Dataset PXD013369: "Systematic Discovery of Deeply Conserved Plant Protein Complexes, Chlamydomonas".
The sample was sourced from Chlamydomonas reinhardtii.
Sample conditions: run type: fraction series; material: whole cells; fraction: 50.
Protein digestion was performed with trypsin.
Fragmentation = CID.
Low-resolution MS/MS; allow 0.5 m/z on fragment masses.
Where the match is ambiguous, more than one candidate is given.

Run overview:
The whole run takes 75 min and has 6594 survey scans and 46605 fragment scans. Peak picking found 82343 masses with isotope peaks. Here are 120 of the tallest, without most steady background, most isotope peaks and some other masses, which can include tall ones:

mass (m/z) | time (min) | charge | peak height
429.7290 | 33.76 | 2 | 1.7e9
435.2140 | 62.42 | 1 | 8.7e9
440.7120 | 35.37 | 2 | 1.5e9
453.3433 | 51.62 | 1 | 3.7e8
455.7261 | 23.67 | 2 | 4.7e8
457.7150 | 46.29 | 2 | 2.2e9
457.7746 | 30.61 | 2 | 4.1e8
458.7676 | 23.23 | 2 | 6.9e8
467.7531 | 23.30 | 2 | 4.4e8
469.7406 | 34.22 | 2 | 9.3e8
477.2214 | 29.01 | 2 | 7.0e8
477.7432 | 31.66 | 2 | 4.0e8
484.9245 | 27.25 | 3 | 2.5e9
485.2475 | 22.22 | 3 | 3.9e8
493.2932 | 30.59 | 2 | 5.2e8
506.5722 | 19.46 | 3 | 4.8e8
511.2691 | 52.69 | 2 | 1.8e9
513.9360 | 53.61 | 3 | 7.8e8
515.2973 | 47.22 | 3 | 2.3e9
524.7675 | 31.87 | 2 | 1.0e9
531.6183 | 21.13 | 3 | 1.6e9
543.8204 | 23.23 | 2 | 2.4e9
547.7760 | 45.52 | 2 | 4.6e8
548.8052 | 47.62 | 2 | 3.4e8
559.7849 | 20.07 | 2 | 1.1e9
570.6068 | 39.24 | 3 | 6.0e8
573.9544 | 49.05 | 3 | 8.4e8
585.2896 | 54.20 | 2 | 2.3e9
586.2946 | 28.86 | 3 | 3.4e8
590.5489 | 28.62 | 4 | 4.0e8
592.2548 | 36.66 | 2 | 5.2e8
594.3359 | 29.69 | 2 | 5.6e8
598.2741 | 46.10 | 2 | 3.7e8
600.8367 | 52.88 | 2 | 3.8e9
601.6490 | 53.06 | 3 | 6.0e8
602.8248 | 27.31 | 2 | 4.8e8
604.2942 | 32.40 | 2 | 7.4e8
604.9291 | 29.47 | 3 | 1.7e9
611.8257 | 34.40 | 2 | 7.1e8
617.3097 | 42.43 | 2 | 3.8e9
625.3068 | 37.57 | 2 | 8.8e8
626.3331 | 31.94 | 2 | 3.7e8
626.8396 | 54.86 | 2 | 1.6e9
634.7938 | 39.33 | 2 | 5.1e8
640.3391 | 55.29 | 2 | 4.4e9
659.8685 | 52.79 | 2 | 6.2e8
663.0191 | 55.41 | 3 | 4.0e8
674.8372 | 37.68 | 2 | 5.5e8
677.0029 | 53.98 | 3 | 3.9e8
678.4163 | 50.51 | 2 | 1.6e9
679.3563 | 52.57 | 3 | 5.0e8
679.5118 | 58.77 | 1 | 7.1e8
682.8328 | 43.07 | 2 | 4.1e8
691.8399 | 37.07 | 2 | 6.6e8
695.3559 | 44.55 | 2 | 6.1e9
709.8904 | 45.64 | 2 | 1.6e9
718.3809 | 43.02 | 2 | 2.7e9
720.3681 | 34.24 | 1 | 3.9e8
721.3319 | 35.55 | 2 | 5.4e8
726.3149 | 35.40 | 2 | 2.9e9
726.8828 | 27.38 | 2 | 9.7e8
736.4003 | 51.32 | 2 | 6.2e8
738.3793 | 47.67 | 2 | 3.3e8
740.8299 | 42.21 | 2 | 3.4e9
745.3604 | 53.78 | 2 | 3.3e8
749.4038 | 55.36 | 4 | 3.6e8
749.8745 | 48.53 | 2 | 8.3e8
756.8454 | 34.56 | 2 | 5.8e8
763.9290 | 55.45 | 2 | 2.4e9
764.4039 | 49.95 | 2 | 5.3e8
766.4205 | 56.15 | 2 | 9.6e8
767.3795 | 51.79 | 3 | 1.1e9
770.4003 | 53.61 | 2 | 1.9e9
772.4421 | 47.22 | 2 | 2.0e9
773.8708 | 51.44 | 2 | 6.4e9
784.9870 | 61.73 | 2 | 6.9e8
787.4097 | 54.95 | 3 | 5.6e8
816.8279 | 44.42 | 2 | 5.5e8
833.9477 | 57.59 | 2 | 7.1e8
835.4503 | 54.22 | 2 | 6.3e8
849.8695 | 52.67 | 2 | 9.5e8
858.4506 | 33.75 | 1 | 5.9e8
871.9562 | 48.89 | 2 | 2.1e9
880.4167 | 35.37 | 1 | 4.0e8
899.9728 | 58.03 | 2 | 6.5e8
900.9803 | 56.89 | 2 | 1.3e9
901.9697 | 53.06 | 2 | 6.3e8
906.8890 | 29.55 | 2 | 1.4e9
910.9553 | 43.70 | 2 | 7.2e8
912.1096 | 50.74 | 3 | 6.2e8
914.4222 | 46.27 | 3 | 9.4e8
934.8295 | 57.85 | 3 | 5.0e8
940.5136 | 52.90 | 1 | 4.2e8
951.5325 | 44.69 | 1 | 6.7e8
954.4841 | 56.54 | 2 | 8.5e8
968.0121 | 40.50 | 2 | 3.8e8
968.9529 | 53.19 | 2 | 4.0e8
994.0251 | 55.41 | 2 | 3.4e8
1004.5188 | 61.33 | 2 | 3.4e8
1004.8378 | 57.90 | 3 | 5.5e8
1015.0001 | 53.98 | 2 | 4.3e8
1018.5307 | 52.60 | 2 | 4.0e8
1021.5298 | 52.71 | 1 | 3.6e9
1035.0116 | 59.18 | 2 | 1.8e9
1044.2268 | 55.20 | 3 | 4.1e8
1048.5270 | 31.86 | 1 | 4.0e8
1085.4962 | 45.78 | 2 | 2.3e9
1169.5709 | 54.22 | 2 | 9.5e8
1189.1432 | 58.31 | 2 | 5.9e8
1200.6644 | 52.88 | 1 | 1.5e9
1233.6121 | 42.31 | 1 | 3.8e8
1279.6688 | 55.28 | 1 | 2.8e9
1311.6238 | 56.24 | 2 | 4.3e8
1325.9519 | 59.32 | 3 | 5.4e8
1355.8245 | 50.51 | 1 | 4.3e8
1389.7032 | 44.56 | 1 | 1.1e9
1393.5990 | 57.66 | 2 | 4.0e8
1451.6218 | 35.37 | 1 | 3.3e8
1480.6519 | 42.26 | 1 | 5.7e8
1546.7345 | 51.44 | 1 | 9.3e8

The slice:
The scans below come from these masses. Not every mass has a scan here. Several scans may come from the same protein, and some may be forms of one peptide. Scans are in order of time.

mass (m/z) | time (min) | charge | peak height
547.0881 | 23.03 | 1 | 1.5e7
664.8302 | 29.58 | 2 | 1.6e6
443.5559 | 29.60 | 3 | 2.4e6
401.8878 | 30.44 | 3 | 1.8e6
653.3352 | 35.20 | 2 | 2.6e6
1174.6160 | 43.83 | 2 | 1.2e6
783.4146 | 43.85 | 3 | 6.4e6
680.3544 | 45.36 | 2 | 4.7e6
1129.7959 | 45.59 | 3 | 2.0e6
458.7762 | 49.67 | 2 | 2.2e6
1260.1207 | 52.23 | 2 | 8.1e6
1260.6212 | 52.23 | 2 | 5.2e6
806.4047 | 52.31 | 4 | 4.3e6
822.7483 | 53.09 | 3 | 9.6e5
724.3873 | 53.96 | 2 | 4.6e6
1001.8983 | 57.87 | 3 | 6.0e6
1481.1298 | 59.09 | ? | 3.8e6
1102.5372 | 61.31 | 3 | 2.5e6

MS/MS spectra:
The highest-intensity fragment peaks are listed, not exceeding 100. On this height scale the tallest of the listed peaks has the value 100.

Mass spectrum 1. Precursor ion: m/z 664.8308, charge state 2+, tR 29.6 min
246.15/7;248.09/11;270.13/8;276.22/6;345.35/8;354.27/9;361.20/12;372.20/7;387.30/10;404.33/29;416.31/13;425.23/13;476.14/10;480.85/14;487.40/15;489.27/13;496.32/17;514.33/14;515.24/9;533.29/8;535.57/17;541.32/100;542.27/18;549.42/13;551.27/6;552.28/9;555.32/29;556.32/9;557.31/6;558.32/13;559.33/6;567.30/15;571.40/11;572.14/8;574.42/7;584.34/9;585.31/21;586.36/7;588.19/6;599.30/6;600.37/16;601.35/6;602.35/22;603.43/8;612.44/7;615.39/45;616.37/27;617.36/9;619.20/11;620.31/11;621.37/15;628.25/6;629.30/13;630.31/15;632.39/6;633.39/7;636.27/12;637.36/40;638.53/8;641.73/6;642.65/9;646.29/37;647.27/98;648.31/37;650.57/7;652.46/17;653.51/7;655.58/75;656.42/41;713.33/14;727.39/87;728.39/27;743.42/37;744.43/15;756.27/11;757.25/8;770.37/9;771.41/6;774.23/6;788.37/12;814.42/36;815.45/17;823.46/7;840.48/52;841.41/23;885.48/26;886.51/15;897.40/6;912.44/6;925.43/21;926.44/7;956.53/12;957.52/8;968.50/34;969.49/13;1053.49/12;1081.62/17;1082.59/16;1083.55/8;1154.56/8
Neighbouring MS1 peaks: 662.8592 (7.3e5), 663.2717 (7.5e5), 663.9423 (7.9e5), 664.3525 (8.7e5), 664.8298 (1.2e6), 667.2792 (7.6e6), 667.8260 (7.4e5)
Annotation: 276.22 (y2), 404.33 (y3), 541.32 (y4), 727.39 (y5), 840.48 (y6), 968.50 (y7), 1081.62 (y8), 621.37 (y9^2), 248.09 (b2), 361.20 (b3), 489.27 (b4), 602.35 (b5), 788.37 (b6), 925.43 (b7), 1053.49 (b8), 1154.56 (b9), 823.46 (y6-NH3), 584.34 (b5-H2O), 585.31 (b5-NH3), 770.37 (b6-H2O), 574.42 (a5), 655.58 (parent-H2O^2), 542.27 (y4+i), 586.36 (b5-NH3+i), 603.43 (b5+i), 728.39 (y5+i), 841.41 (y6+i), 926.44 (b7+i), 969.49 (y7+i)
Candidate peptides:
#1 SC(cam)LQLWHQTR (high)

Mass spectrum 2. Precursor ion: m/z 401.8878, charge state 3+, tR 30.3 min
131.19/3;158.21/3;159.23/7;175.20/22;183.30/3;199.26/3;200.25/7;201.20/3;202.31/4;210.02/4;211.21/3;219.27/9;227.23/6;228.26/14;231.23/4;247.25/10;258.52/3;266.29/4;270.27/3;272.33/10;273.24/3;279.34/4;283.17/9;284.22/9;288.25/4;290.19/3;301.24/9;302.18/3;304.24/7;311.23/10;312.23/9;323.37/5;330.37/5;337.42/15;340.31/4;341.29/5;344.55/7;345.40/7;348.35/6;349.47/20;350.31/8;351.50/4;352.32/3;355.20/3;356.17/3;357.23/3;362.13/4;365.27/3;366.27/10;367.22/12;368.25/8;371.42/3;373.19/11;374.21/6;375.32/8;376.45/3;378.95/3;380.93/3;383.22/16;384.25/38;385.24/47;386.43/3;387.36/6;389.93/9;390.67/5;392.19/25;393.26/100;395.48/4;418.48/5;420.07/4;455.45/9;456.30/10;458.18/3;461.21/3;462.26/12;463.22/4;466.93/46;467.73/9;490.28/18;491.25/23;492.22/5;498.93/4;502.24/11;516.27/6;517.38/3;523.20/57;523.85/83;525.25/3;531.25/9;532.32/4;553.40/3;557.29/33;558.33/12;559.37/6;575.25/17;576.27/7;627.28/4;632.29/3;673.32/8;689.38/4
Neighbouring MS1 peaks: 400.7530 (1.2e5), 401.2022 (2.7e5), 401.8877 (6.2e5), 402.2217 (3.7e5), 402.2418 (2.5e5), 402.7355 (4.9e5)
Annotation: 175.20 (y1), 304.24 (y2), 516.27 (y4), 466.93 (y7^2), 523.20 (y8^2), 349.47 (y8^3), 373.19 (y9^3), 272.33 (b3), 384.25 (b7-H2O^2 or y6-H2O^2), 393.26 (y6^2 or b7^2)
Candidate peptides:
#1 SALFLRPDER (fairly high)

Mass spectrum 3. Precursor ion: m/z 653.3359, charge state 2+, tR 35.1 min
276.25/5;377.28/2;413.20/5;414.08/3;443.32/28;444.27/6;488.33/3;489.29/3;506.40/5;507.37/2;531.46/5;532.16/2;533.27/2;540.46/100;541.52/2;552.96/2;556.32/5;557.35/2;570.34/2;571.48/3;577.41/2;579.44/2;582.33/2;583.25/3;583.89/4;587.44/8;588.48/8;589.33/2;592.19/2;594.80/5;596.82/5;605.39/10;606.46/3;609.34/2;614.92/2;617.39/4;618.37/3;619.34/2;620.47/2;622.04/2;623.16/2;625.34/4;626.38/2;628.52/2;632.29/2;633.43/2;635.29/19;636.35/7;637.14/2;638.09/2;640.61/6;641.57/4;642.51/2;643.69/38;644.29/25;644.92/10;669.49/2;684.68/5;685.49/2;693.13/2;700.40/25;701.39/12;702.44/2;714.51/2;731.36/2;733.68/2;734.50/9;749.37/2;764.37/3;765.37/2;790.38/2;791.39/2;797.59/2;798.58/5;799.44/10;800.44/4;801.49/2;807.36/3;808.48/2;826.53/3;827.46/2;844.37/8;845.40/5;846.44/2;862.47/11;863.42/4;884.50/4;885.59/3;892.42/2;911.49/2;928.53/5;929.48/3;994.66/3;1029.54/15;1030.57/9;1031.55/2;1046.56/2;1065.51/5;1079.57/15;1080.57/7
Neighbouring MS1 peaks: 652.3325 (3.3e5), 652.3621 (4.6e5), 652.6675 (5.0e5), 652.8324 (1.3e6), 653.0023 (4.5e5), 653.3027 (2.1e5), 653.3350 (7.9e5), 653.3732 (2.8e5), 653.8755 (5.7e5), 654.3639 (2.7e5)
Annotation: 443.32 (y5), 556.32 (y6), 700.40 (y8), 799.44 (y9), 928.53 (y10), 1029.54 (y11), 276.25 (b2), 605.39 (b5), 749.37 (b7), 862.47 (b8), 625.34 (y7-H2O), 488.33 (b4-H2O), 844.37 (b8-H2O), 577.41 (a5), 643.69 (parent-H2O^2), 444.27 (y5+i), 557.35 (y6+i), 606.46 (b5+i), 701.39 (y8+i), 800.44 (y9+i), 863.42 (b8+i), 929.48 (y10+i), 1030.57 (y11+i)
Candidate peptides:
#1 FQTEVGSLPGGGR selected as M+1 (high)

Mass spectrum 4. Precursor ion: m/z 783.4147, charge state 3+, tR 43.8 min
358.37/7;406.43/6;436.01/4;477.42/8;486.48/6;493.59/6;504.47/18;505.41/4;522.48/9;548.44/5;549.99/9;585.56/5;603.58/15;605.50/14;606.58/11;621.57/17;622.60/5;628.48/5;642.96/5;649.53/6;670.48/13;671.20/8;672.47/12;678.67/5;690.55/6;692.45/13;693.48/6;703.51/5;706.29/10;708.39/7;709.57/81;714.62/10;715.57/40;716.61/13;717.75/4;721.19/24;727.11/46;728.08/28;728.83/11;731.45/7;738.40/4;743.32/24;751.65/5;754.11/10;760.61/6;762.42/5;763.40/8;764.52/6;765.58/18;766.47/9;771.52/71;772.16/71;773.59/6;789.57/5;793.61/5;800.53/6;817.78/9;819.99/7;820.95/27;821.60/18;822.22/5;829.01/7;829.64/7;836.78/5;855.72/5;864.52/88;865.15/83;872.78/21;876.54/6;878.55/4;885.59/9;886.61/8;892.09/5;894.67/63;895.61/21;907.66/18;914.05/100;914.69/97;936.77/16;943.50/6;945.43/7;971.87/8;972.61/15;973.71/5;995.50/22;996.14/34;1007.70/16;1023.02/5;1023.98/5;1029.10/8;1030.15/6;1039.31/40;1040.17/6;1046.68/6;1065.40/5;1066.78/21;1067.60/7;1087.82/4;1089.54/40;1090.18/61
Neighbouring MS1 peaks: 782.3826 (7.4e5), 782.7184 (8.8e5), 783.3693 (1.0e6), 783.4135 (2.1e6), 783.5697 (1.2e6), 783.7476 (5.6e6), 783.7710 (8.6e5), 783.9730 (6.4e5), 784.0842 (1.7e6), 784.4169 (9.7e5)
Annotation: 714.62 (y7), 549.99 (y10^2), 670.48 (y13^2), 771.52 (y15^2), 820.95 (y16^2), 864.52 (y17^2), 914.05 (y18^2), 995.50 (y19^2), 1039.31 (y20^2), 1089.54 (y21^2), 708.39 (b7), 894.67 (b9), 817.78 (b16^2), 895.61 (b9+i)
Candidate peptides:
#1 AVTSYVSVSDGALLDRPTAAAQR (high)

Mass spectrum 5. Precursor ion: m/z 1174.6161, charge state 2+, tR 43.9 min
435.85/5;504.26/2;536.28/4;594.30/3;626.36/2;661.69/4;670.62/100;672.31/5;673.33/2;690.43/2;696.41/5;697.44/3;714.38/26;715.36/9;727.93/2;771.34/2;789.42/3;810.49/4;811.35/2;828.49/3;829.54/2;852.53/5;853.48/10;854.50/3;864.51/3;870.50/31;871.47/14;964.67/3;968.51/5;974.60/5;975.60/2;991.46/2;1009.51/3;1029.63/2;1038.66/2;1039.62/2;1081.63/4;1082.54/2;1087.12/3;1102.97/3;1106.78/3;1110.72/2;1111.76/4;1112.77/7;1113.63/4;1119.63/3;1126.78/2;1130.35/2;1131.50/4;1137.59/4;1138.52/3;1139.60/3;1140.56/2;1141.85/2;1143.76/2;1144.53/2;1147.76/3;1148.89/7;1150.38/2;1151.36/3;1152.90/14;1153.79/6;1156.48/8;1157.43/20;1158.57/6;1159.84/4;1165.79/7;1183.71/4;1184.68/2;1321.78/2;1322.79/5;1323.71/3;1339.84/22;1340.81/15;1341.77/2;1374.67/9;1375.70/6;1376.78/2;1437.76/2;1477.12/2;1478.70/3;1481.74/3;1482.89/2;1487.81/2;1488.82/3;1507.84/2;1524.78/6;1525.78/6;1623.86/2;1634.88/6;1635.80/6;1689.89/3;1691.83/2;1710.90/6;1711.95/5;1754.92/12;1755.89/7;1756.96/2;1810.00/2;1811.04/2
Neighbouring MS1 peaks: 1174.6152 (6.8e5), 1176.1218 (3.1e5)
Annotation: 714.38 (y7), 870.50 (y8), 1339.84 (y13), 670.62 (y13^2), 1009.51 (b10), 1137.59 (b12), 1478.70 (b15), 1634.88 (b16), 696.41 (y7-H2O), 852.53 (y8-H2O), 853.48 (y8-NH3), 968.51 (y9-NH3), 1081.63 (y10-NH3), 1321.78 (y13-H2O), 1322.79 (y13-NH3), 1437.76 (y14-NH3), 1524.78 (y15-NH3), 1623.86 (y16-NH3), 1710.90 (y17-NH3), 1810.00 (y18-NH3), 504.26 (b5-H2O), 690.43 (b7-H2O), 789.42 (b8-H2O), 991.46 (b10-H2O), 1119.63 (b12-H2O), 715.36 (y7+i), 854.50 (y8-NH3+i), 871.47 (y8+i), 1082.54 (y10-NH3+i), 1138.52 (b12+i), 1323.71 (y13-NH3+i), 1340.81 (y13+i), 1525.78 (y15-NH3+i), 1635.80 (b16+i), 1711.95 (y17-NH3+i), 1811.04 (y18-NH3+i)
Candidate peptides:
#1 AVTSYVSVSDGALLDRPTAAAQR (fairly high)

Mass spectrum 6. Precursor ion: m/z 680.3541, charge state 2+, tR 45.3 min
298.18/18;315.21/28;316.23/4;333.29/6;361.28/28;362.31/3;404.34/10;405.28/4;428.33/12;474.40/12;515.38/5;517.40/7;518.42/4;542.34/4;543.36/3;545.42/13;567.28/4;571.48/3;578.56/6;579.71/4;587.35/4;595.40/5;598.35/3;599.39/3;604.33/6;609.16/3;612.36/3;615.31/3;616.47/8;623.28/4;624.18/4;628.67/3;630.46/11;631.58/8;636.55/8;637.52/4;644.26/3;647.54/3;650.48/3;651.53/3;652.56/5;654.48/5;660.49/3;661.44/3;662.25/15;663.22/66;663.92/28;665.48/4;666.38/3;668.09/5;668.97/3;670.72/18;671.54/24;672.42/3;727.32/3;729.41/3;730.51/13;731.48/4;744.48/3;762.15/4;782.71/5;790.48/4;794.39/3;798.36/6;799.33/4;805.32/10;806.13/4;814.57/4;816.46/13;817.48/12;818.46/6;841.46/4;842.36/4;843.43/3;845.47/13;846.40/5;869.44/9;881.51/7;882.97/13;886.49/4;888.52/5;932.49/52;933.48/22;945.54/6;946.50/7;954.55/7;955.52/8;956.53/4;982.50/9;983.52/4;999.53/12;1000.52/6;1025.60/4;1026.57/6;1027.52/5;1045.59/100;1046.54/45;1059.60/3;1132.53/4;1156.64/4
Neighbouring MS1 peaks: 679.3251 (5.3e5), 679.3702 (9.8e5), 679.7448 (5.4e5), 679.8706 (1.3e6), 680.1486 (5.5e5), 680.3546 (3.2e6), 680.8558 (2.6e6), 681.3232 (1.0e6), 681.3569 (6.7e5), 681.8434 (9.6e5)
Annotation: 361.28 (y3), 474.40 (y4), 545.42 (y5), 616.47 (y6), 730.51 (y7), 845.47 (y8), 932.49 (y9), 1045.59 (y10), 315.21 (b2), 428.33 (b3), 515.38 (b4), 630.46 (b5), 744.48 (b6), 886.49 (b8), 999.53 (b9), 1156.64 (y11-NH3), 298.18 (b2-NH3), 612.36 (b5-H2O), 727.32 (b6-NH3), 798.36 (b7-NH3), 869.44 (b8-NH3), 982.50 (b9-NH3), 671.54 (parent-H2O^2), 362.31 (y3+i), 731.48 (y7+i), 799.33 (b7-NH3+i), 846.40 (y8+i), 933.48 (y9+i), 983.52 (b9-NH3+i), 1000.52 (b9+i), 1046.54 (y10+i)
Candidate peptides:
#1 WQLSDNAAISVR (high)

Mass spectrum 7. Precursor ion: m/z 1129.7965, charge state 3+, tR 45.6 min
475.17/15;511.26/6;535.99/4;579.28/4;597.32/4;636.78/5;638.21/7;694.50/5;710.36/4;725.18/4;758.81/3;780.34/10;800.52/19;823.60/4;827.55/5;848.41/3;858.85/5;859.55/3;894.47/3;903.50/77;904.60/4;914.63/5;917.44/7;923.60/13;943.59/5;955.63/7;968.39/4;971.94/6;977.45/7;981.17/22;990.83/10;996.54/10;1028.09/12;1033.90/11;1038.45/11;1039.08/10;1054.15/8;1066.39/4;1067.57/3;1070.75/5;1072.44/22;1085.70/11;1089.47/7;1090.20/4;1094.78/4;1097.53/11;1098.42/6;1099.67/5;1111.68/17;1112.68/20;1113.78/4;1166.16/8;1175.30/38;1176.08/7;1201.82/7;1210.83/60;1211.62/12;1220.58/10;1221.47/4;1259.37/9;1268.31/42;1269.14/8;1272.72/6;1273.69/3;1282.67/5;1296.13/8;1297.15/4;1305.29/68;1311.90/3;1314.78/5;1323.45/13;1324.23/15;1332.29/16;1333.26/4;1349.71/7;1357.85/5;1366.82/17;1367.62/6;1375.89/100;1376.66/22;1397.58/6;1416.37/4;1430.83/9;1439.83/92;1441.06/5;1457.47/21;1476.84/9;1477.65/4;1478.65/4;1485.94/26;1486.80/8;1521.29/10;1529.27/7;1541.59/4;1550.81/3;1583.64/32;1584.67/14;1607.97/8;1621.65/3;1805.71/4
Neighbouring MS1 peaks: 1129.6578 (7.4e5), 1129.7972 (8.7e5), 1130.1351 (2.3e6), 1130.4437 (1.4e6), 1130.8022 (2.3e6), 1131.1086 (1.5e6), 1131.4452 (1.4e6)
Annotation: 827.55 (y7), 955.63 (y8), 1070.75 (y9), 1272.72 (y11), 823.60 (y14^2), 858.85 (y15^2), 923.60 (y16^2), 981.17 (y17^2), 1038.45 (y18^2), 1175.30 (y20^2), 1210.83 (y21^2), 1268.31 (y22^2), 1332.29 (y23^2), 1375.89 (y24^2), 1457.47 (y25^2), 1485.94 (y26^2), 990.83 (y26^3), 1033.90 (y27^3), 1072.44 (y28^3), 475.17 (b4), 638.21 (b5), 725.18 (b6), 968.39 (b8), 1529.27 (b26^2), 1366.82 (y24-H2O^2), 1476.84 (y26-H2O^2), 1273.69 (y11+i)
Candidate peptides:
#1 (ac)-MDEGYSQDASWDDEAEEDSDDKNRPEALK (high)

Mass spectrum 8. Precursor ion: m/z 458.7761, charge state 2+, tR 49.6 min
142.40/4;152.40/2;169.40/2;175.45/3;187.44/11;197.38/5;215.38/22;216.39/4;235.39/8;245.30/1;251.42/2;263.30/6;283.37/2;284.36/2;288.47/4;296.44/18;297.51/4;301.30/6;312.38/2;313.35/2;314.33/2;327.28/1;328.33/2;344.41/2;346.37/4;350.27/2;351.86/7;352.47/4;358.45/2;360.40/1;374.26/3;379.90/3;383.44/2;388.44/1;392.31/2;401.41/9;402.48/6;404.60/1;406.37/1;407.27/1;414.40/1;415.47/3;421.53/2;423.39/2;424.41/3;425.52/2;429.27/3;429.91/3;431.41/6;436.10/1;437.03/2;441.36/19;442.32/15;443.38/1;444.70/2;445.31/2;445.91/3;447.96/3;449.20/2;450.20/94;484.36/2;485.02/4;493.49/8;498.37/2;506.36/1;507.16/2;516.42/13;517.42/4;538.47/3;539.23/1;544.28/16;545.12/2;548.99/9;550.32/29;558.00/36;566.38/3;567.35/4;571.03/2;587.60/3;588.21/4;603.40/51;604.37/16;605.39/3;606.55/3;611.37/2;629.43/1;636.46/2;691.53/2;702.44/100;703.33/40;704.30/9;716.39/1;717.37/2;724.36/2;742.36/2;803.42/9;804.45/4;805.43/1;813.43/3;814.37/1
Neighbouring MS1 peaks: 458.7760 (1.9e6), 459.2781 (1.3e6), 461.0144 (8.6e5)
Annotation: 288.47 (y2), 603.40 (y5), 702.44 (y6), 803.42 (y7), 215.38 (b2), 296.44 (b3-H2O), 611.37 (b6-H2O), 187.44 (a2), 401.41 (y3 or b4), 516.42 (y4 or b5), 450.20 (parent-H2O^2), 604.37 (y5+i), 703.33 (y6+i), 804.45 (y7+i)
Candidate peptides:
#1 LTVSDLLR (high)

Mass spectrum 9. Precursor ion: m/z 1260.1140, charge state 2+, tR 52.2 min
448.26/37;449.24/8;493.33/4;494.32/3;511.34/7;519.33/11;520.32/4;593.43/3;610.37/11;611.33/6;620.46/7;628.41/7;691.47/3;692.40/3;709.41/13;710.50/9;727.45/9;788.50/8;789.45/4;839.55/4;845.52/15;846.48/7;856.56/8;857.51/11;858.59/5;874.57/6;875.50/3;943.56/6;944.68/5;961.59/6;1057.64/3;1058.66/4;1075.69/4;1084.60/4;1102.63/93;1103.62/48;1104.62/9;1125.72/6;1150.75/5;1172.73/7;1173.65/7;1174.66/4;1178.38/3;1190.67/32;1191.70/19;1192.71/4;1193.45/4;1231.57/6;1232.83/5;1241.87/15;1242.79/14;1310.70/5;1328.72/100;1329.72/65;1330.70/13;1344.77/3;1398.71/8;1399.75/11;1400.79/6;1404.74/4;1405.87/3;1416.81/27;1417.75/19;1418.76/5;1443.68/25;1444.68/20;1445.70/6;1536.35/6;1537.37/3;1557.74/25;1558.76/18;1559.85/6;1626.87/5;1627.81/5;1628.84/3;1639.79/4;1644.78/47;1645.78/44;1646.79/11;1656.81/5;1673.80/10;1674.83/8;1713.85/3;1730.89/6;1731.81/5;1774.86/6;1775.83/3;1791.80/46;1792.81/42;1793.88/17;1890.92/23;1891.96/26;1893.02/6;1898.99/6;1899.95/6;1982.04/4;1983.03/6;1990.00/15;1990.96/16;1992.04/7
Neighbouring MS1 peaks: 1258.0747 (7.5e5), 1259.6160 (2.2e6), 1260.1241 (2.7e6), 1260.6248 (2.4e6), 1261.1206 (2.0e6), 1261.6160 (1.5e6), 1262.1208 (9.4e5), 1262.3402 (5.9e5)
Annotation: 448.26 (y4), 519.33 (y5), 620.46 (y6), 691.47 (y7), 788.50 (y8), 845.52 (y9), 1102.63 (y11), 1231.57 (y12), 1328.72 (y13), 1443.68 (y14), 1557.74 (y15), 1644.78 (y16), 1791.80 (y17), 1890.92 (y18), 1990.00 (y19), 628.41 (b6), 727.45 (b7), 874.57 (b8), 961.59 (b9), 1075.69 (b10), 1190.67 (b11), 1416.81 (b13), 1673.80 (b15), 1730.89 (b16), 1898.99 (b18), 1084.60 (y11-H2O), 1310.70 (y13-H2O), 1626.87 (y16-H2O), 1774.86 (y17-NH3), 511.34 (b5-H2O), 610.37 (b6-H2O), 709.41 (b7-H2O), 856.56 (b8-H2O), 857.51 (b8-NH3), 943.56 (b9-H2O), 1057.64 (b10-H2O), 1058.66 (b10-NH3), 1172.73 (b11-H2O), 1173.65 (b11-NH3), 1398.71 (b13-H2O), 1399.75 (b13-NH3), 1656.81 (b15-NH3), 1713.85 (b16-NH3), 1982.04 (b19-H2O), 1983.03 (b19-NH3), 449.24 (y4+i), 520.32 (y5+i), 789.45 (y8+i), 858.59 (b8-NH3+i), 875.50 (b8+i), 1103.62 (y11+i), 1174.66 (b11-NH3+i), 1191.70 (b11+i), 1329.72 (y13+i), 1400.79 (b13-NH3+i), 1417.75 (b13+i), 1444.68 (y14+i), 1558.76 (y15+i), 1645.78 (y16+i), 1674.83 (b15+i), 1731.81 (b16+i), 1775.83 (y17-NH3+i), 1792.81 (y17+i), 1891.96 (y18+i), 1899.95 (b18+i), 1990.96 (y19+i)
Candidate peptides:
#1 SLNTIVVFSNDPEPC(cam)GPATAPGFK selected as M+1 (fairly high)

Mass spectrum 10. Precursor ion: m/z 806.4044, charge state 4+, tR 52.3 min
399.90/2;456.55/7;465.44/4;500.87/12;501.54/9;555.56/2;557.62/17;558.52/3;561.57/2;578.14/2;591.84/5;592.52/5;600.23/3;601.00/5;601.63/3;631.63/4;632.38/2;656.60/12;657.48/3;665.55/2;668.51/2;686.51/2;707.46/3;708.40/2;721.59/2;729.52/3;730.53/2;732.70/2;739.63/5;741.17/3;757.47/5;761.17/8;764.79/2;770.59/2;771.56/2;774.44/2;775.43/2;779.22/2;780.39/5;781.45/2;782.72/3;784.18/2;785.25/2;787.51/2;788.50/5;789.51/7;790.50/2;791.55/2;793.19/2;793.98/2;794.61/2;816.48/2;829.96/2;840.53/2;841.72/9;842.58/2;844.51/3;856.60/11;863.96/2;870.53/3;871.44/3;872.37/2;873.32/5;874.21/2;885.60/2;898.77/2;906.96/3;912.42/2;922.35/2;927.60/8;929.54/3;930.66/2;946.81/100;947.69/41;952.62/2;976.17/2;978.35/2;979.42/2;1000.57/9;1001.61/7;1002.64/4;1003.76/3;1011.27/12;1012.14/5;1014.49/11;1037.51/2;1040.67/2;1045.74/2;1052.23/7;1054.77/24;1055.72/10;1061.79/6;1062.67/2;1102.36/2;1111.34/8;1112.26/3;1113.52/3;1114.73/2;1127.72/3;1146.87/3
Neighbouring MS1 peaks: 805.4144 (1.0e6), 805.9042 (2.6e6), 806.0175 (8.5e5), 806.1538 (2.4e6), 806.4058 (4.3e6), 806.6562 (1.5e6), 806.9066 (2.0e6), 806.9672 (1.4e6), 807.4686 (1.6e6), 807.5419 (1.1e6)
Annotation: 841.72 (y14^2), 946.81 (y16^2), 1011.27 (y17^2), 1054.77 (y18^2), 1111.34 (y19^2), 600.23 (b5), 729.52 (b6), 816.48 (b7), 1000.57 (b9), 500.87 (b9^2), 1113.52 (b10), 557.62 (b10^2), 656.60 (b12-H2O^2), 1001.61 (b9+i)
Candidate peptides:
#1 HYTVVESLALSEPIPEWDPQRDDGTLPR selected as M+2 (fairly high)
#2 HYTVVESLALSEPIPEWDPQ(deam)RDDGTLPR selected as M+1 (very low)
Either deamidation, or the instrument picked a heavier isotope.

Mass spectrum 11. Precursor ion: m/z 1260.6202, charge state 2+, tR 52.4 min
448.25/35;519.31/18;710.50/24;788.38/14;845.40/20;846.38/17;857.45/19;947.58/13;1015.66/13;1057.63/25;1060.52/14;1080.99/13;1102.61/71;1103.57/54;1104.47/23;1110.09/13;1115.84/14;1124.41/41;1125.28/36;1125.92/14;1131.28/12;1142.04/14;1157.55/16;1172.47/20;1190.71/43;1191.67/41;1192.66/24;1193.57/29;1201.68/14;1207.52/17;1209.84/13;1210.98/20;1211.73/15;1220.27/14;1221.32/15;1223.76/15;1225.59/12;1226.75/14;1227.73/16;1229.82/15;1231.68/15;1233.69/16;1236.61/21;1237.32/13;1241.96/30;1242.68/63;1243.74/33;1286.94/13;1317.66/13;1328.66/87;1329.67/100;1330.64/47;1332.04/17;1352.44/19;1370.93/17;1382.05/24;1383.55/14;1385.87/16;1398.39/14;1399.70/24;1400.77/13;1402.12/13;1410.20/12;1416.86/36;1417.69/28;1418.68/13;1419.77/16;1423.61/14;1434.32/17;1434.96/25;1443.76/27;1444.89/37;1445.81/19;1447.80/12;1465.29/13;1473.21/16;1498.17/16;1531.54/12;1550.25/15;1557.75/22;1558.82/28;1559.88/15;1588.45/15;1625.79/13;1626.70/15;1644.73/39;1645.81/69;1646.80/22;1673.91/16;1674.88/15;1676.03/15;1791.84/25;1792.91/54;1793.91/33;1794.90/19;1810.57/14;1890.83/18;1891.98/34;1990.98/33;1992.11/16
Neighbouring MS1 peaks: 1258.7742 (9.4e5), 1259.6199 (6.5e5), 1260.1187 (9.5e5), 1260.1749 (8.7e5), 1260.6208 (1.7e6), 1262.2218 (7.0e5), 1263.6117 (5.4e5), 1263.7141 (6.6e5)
Annotation: 448.25 (y4), 519.31 (y5), 788.38 (y8), 845.40 (y9), 1102.61 (y11), 1231.68 (y12), 1328.66 (y13), 1443.76 (y14), 1557.75 (y15), 1644.73 (y16), 1791.84 (y17), 1890.83 (y18), 1190.71 (b11), 1416.86 (b13), 1673.91 (b15), 710.50 (b7-NH3), 857.45 (b8-NH3), 1057.63 (b10-H2O), 1399.70 (b13-NH3), 1103.57 (y11+i), 1191.67 (b11+i), 1400.77 (b13-NH3+i), 1417.69 (b13+i), 1674.88 (b15+i)
Candidate peptides:
#1 SLNTIVVFSNDPEPC(cam)GPATAPGFK selected as M+2 (high)

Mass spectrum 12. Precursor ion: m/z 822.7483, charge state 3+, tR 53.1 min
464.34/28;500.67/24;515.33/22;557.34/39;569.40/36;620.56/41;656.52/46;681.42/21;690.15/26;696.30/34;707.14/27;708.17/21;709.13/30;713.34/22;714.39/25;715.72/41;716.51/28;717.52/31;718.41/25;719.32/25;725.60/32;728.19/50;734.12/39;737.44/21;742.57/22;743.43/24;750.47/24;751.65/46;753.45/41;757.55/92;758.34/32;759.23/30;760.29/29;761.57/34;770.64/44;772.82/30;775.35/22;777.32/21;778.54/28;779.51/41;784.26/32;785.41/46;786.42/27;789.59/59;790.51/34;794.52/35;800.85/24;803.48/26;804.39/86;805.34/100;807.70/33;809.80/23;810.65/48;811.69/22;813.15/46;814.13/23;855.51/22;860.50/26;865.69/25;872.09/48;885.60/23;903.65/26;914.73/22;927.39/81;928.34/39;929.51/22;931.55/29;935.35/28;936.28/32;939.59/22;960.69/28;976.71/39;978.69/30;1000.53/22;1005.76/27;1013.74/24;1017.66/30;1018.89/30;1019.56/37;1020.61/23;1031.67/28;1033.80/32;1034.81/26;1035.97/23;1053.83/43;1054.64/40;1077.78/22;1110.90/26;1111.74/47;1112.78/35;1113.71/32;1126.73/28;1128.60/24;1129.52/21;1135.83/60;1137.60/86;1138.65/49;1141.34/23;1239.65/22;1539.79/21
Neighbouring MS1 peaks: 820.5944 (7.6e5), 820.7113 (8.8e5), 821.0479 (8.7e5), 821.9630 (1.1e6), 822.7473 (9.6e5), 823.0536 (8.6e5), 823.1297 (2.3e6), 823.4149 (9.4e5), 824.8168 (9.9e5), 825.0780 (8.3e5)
Annotation: 515.33 (y4), 927.39 (y7), 464.34 (y7^2), 1137.60 (y9), 734.12 (y12^2), 1000.53 (b9), 500.67 (b9^2), 557.34 (b10^2), 1539.79 (b14), 770.64 (b14^2), 976.71 (b17^2), 928.34 (y7+i), 1138.65 (y9+i)
Candidate peptides:
#1 HYTVVESLALSEPIPEWDPQR (fairly high)

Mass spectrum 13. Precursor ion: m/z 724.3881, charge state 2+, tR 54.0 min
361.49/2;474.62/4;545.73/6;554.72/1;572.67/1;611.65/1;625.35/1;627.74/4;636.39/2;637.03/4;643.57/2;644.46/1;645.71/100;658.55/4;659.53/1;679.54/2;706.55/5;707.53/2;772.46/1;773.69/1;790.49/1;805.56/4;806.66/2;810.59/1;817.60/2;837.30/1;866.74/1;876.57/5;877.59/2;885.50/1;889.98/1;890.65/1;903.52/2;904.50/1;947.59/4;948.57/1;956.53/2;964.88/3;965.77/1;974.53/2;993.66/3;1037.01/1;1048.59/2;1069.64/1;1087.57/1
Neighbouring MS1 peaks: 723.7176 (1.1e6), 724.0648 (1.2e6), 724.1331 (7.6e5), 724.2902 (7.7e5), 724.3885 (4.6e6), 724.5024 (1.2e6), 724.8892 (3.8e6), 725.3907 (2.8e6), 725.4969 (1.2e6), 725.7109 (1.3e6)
Annotation: 361.49 (y2), 658.55 (y5), 805.56 (y6), 876.57 (y7), 947.59 (y8), 645.71 (y12^2), 903.52 (b10), 974.53 (b11), 659.53 (y5+i), 806.66 (y6+i), 877.59 (y7+i), 904.50 (b10+i), 948.57 (y8+i)
Candidate peptides:
#1 SAPGSTAAFIALWR (high)

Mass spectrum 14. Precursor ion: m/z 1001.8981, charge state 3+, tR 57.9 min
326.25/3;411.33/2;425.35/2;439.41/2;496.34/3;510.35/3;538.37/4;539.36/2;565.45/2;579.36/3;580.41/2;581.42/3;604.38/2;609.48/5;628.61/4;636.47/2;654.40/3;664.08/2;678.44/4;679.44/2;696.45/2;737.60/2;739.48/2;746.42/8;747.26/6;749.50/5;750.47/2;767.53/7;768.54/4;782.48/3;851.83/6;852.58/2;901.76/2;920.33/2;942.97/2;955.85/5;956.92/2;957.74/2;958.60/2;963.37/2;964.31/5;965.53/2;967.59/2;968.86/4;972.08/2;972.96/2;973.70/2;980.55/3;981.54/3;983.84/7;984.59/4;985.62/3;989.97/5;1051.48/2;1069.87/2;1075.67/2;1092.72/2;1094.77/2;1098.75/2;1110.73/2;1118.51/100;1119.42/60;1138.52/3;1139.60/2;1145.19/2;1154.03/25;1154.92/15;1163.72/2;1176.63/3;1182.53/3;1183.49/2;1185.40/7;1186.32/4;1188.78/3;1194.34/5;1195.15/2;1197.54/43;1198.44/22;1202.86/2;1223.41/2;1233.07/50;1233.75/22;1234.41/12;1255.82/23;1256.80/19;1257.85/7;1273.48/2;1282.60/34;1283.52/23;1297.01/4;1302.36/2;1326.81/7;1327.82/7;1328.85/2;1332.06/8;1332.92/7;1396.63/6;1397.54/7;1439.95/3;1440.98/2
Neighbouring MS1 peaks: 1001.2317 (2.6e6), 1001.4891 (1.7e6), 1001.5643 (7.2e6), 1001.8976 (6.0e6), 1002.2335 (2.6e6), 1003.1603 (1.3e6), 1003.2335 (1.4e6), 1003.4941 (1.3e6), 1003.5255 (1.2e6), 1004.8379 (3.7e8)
Annotation: 901.76 (y8), 1255.82 (y12), 1326.81 (y13), 1439.95 (y14), 1118.51 (y22^2), 746.42 (y22^3), 1154.03 (y23^2), 1197.54 (y24^2), 1233.07 (y25^2), 1282.60 (y26^2), 439.41 (b4), 538.37 (b5), 609.48 (b6), 696.45 (b7), 767.53 (b8), 1092.72 (b11), 1163.72 (b12), 678.44 (b7-H2O), 749.50 (b8-H2O), 679.44 (b7-H2O+i), 750.47 (b8-H2O+i), 768.54 (b8+i), 1256.80 (y12+i), 1327.82 (y13+i), 1440.98 (y14+i)
Candidate peptides:
#1 LPEVVASAPEVAEQ(deam)AALAPSGLALLGFKPR selected as M+1 (low)
#2 LPEVVASAPEVAEQAALAPSGLALLGFKPR selected as M+2 (low)
Either deamidation, or the instrument picked a heavier isotope.

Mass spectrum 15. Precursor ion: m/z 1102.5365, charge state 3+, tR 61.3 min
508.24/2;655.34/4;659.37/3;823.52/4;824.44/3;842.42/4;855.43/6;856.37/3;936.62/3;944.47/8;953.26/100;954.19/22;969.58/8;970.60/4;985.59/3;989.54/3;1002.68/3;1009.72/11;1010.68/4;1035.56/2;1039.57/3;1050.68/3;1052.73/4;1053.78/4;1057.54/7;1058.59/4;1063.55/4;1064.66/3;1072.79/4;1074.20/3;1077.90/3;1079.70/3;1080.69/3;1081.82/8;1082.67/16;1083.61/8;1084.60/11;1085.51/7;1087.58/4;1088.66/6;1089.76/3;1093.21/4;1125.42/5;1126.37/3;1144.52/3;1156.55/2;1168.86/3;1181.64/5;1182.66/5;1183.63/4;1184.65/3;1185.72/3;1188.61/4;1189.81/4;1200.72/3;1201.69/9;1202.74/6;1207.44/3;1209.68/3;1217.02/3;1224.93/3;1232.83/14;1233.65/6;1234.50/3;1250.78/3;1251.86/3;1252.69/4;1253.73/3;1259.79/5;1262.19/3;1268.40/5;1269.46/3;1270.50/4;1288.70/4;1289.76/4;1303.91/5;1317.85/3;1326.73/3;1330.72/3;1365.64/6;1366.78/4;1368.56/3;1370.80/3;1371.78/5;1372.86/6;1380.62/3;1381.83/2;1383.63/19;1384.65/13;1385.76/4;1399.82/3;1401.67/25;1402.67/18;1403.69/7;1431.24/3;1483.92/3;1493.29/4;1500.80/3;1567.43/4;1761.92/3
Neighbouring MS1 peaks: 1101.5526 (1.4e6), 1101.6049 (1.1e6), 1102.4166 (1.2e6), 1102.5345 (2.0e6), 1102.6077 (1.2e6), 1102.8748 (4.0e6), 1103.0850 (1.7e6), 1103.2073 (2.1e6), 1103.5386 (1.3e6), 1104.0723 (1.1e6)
Annotation: 508.24 (y4), 655.34 (y5), 969.58 (y8), 1082.67 (y9), 1181.64 (y10), 1252.69 (y11), 953.26 (y19^2), 1009.72 (y20^2), 1232.83 (y25^2), 842.42 (b9), 1057.54 (b11), 1144.52 (b12), 1201.69 (b13), 1288.70 (b14), 1401.67 (b15), 1039.57 (b11-H2O), 1383.63 (b15-H2O), 944.47 (y19-NH3^2 or y19-H2O^2), 970.60 (y8+i), 1058.59 (b11+i), 1083.61 (y9+i), 1182.66 (y10+i), 1202.74 (b13+i), 1253.73 (y11+i), 1289.76 (b14+i), 1402.67 (b15+i)
Candidate peptides:
#1 ELAADAEAASQSGSLPGGGGAQQAVLNSLFDAFR (high)

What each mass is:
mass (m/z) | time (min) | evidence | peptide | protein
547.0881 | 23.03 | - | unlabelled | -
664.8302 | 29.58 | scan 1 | SC(cam)LQLWHQTR | SAP domain-containing protein (A0A2K3D1K3)
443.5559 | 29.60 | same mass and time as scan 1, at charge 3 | SC(cam)LQLWHQTR | SAP domain-containing protein (A0A2K3D1K3)
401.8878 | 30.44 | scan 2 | SALFLRPDER | SAP domain-containing protein (A0A2K3D1K3)
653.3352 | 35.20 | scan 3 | FQTEVGSLPGGGR selected as M+1 | SAP domain-containing protein (A0A2K3D1K3)
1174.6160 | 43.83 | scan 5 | AVTSYVSVSDGALLDRPTAAAQR | SAP domain-containing protein (A0A2K3D1K3)
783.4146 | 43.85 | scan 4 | AVTSYVSVSDGALLDRPTAAAQR | SAP domain-containing protein (A0A2K3D1K3)
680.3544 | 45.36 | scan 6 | WQLSDNAAISVR | SAP domain-containing protein (A0A2K3D1K3)
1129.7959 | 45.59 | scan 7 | (ac)-MDEGYSQDASWDDEAEEDSDDKNRPEALK | SAP domain-containing protein (A0A2K3D1K3)
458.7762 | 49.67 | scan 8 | LTVSDLLR | SAP domain-containing protein (A0A2K3D1K3)
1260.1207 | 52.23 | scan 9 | SLNTIVVFSNDPEPC(cam)GPATAPGFK selected as M+1 | SAP domain-containing protein (A0A2K3D1K3)
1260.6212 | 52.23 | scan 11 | SLNTIVVFSNDPEPC(cam)GPATAPGFK selected as M+2 | SAP domain-containing protein (A0A2K3D1K3)
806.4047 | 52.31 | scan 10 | HYTVVESLALSEPIPEWDPQRDDGTLPR selected as M+2 | SAP domain-containing protein (A0A2K3D1K3)
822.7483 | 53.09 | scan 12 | HYTVVESLALSEPIPEWDPQR | SAP domain-containing protein (A0A2K3D1K3)
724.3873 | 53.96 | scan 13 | SAPGSTAAFIALWR | SAP domain-containing protein (A0A2K3D1K3)
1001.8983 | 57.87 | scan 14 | LPEVVASAPEVAEQ(deam)AALAPSGLALLGFKPR selected as M+1 (uncertain) | SAP domain-containing protein (A0A2K3D1K3)
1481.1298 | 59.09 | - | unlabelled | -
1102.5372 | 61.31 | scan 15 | ELAADAEAASQSGSLPGGGGAQQAVLNSLFDAFR | SAP domain-containing protein (A0A2K3D1K3)

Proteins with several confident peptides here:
- Scans 1, 2, 3, 4, 5, 6, 7, 8, 9, 10, 11, 12, 13, 14 and 15: 13 peptides of SAP domain-containing protein (CHLRE_13g607500v5, A0A2K3D1K3). These scans cover residues 1-29, 61-68, 139-151, 176-199, 269-302, 316-327, 355-377, 389-452 and 571-598 of its 694 residues.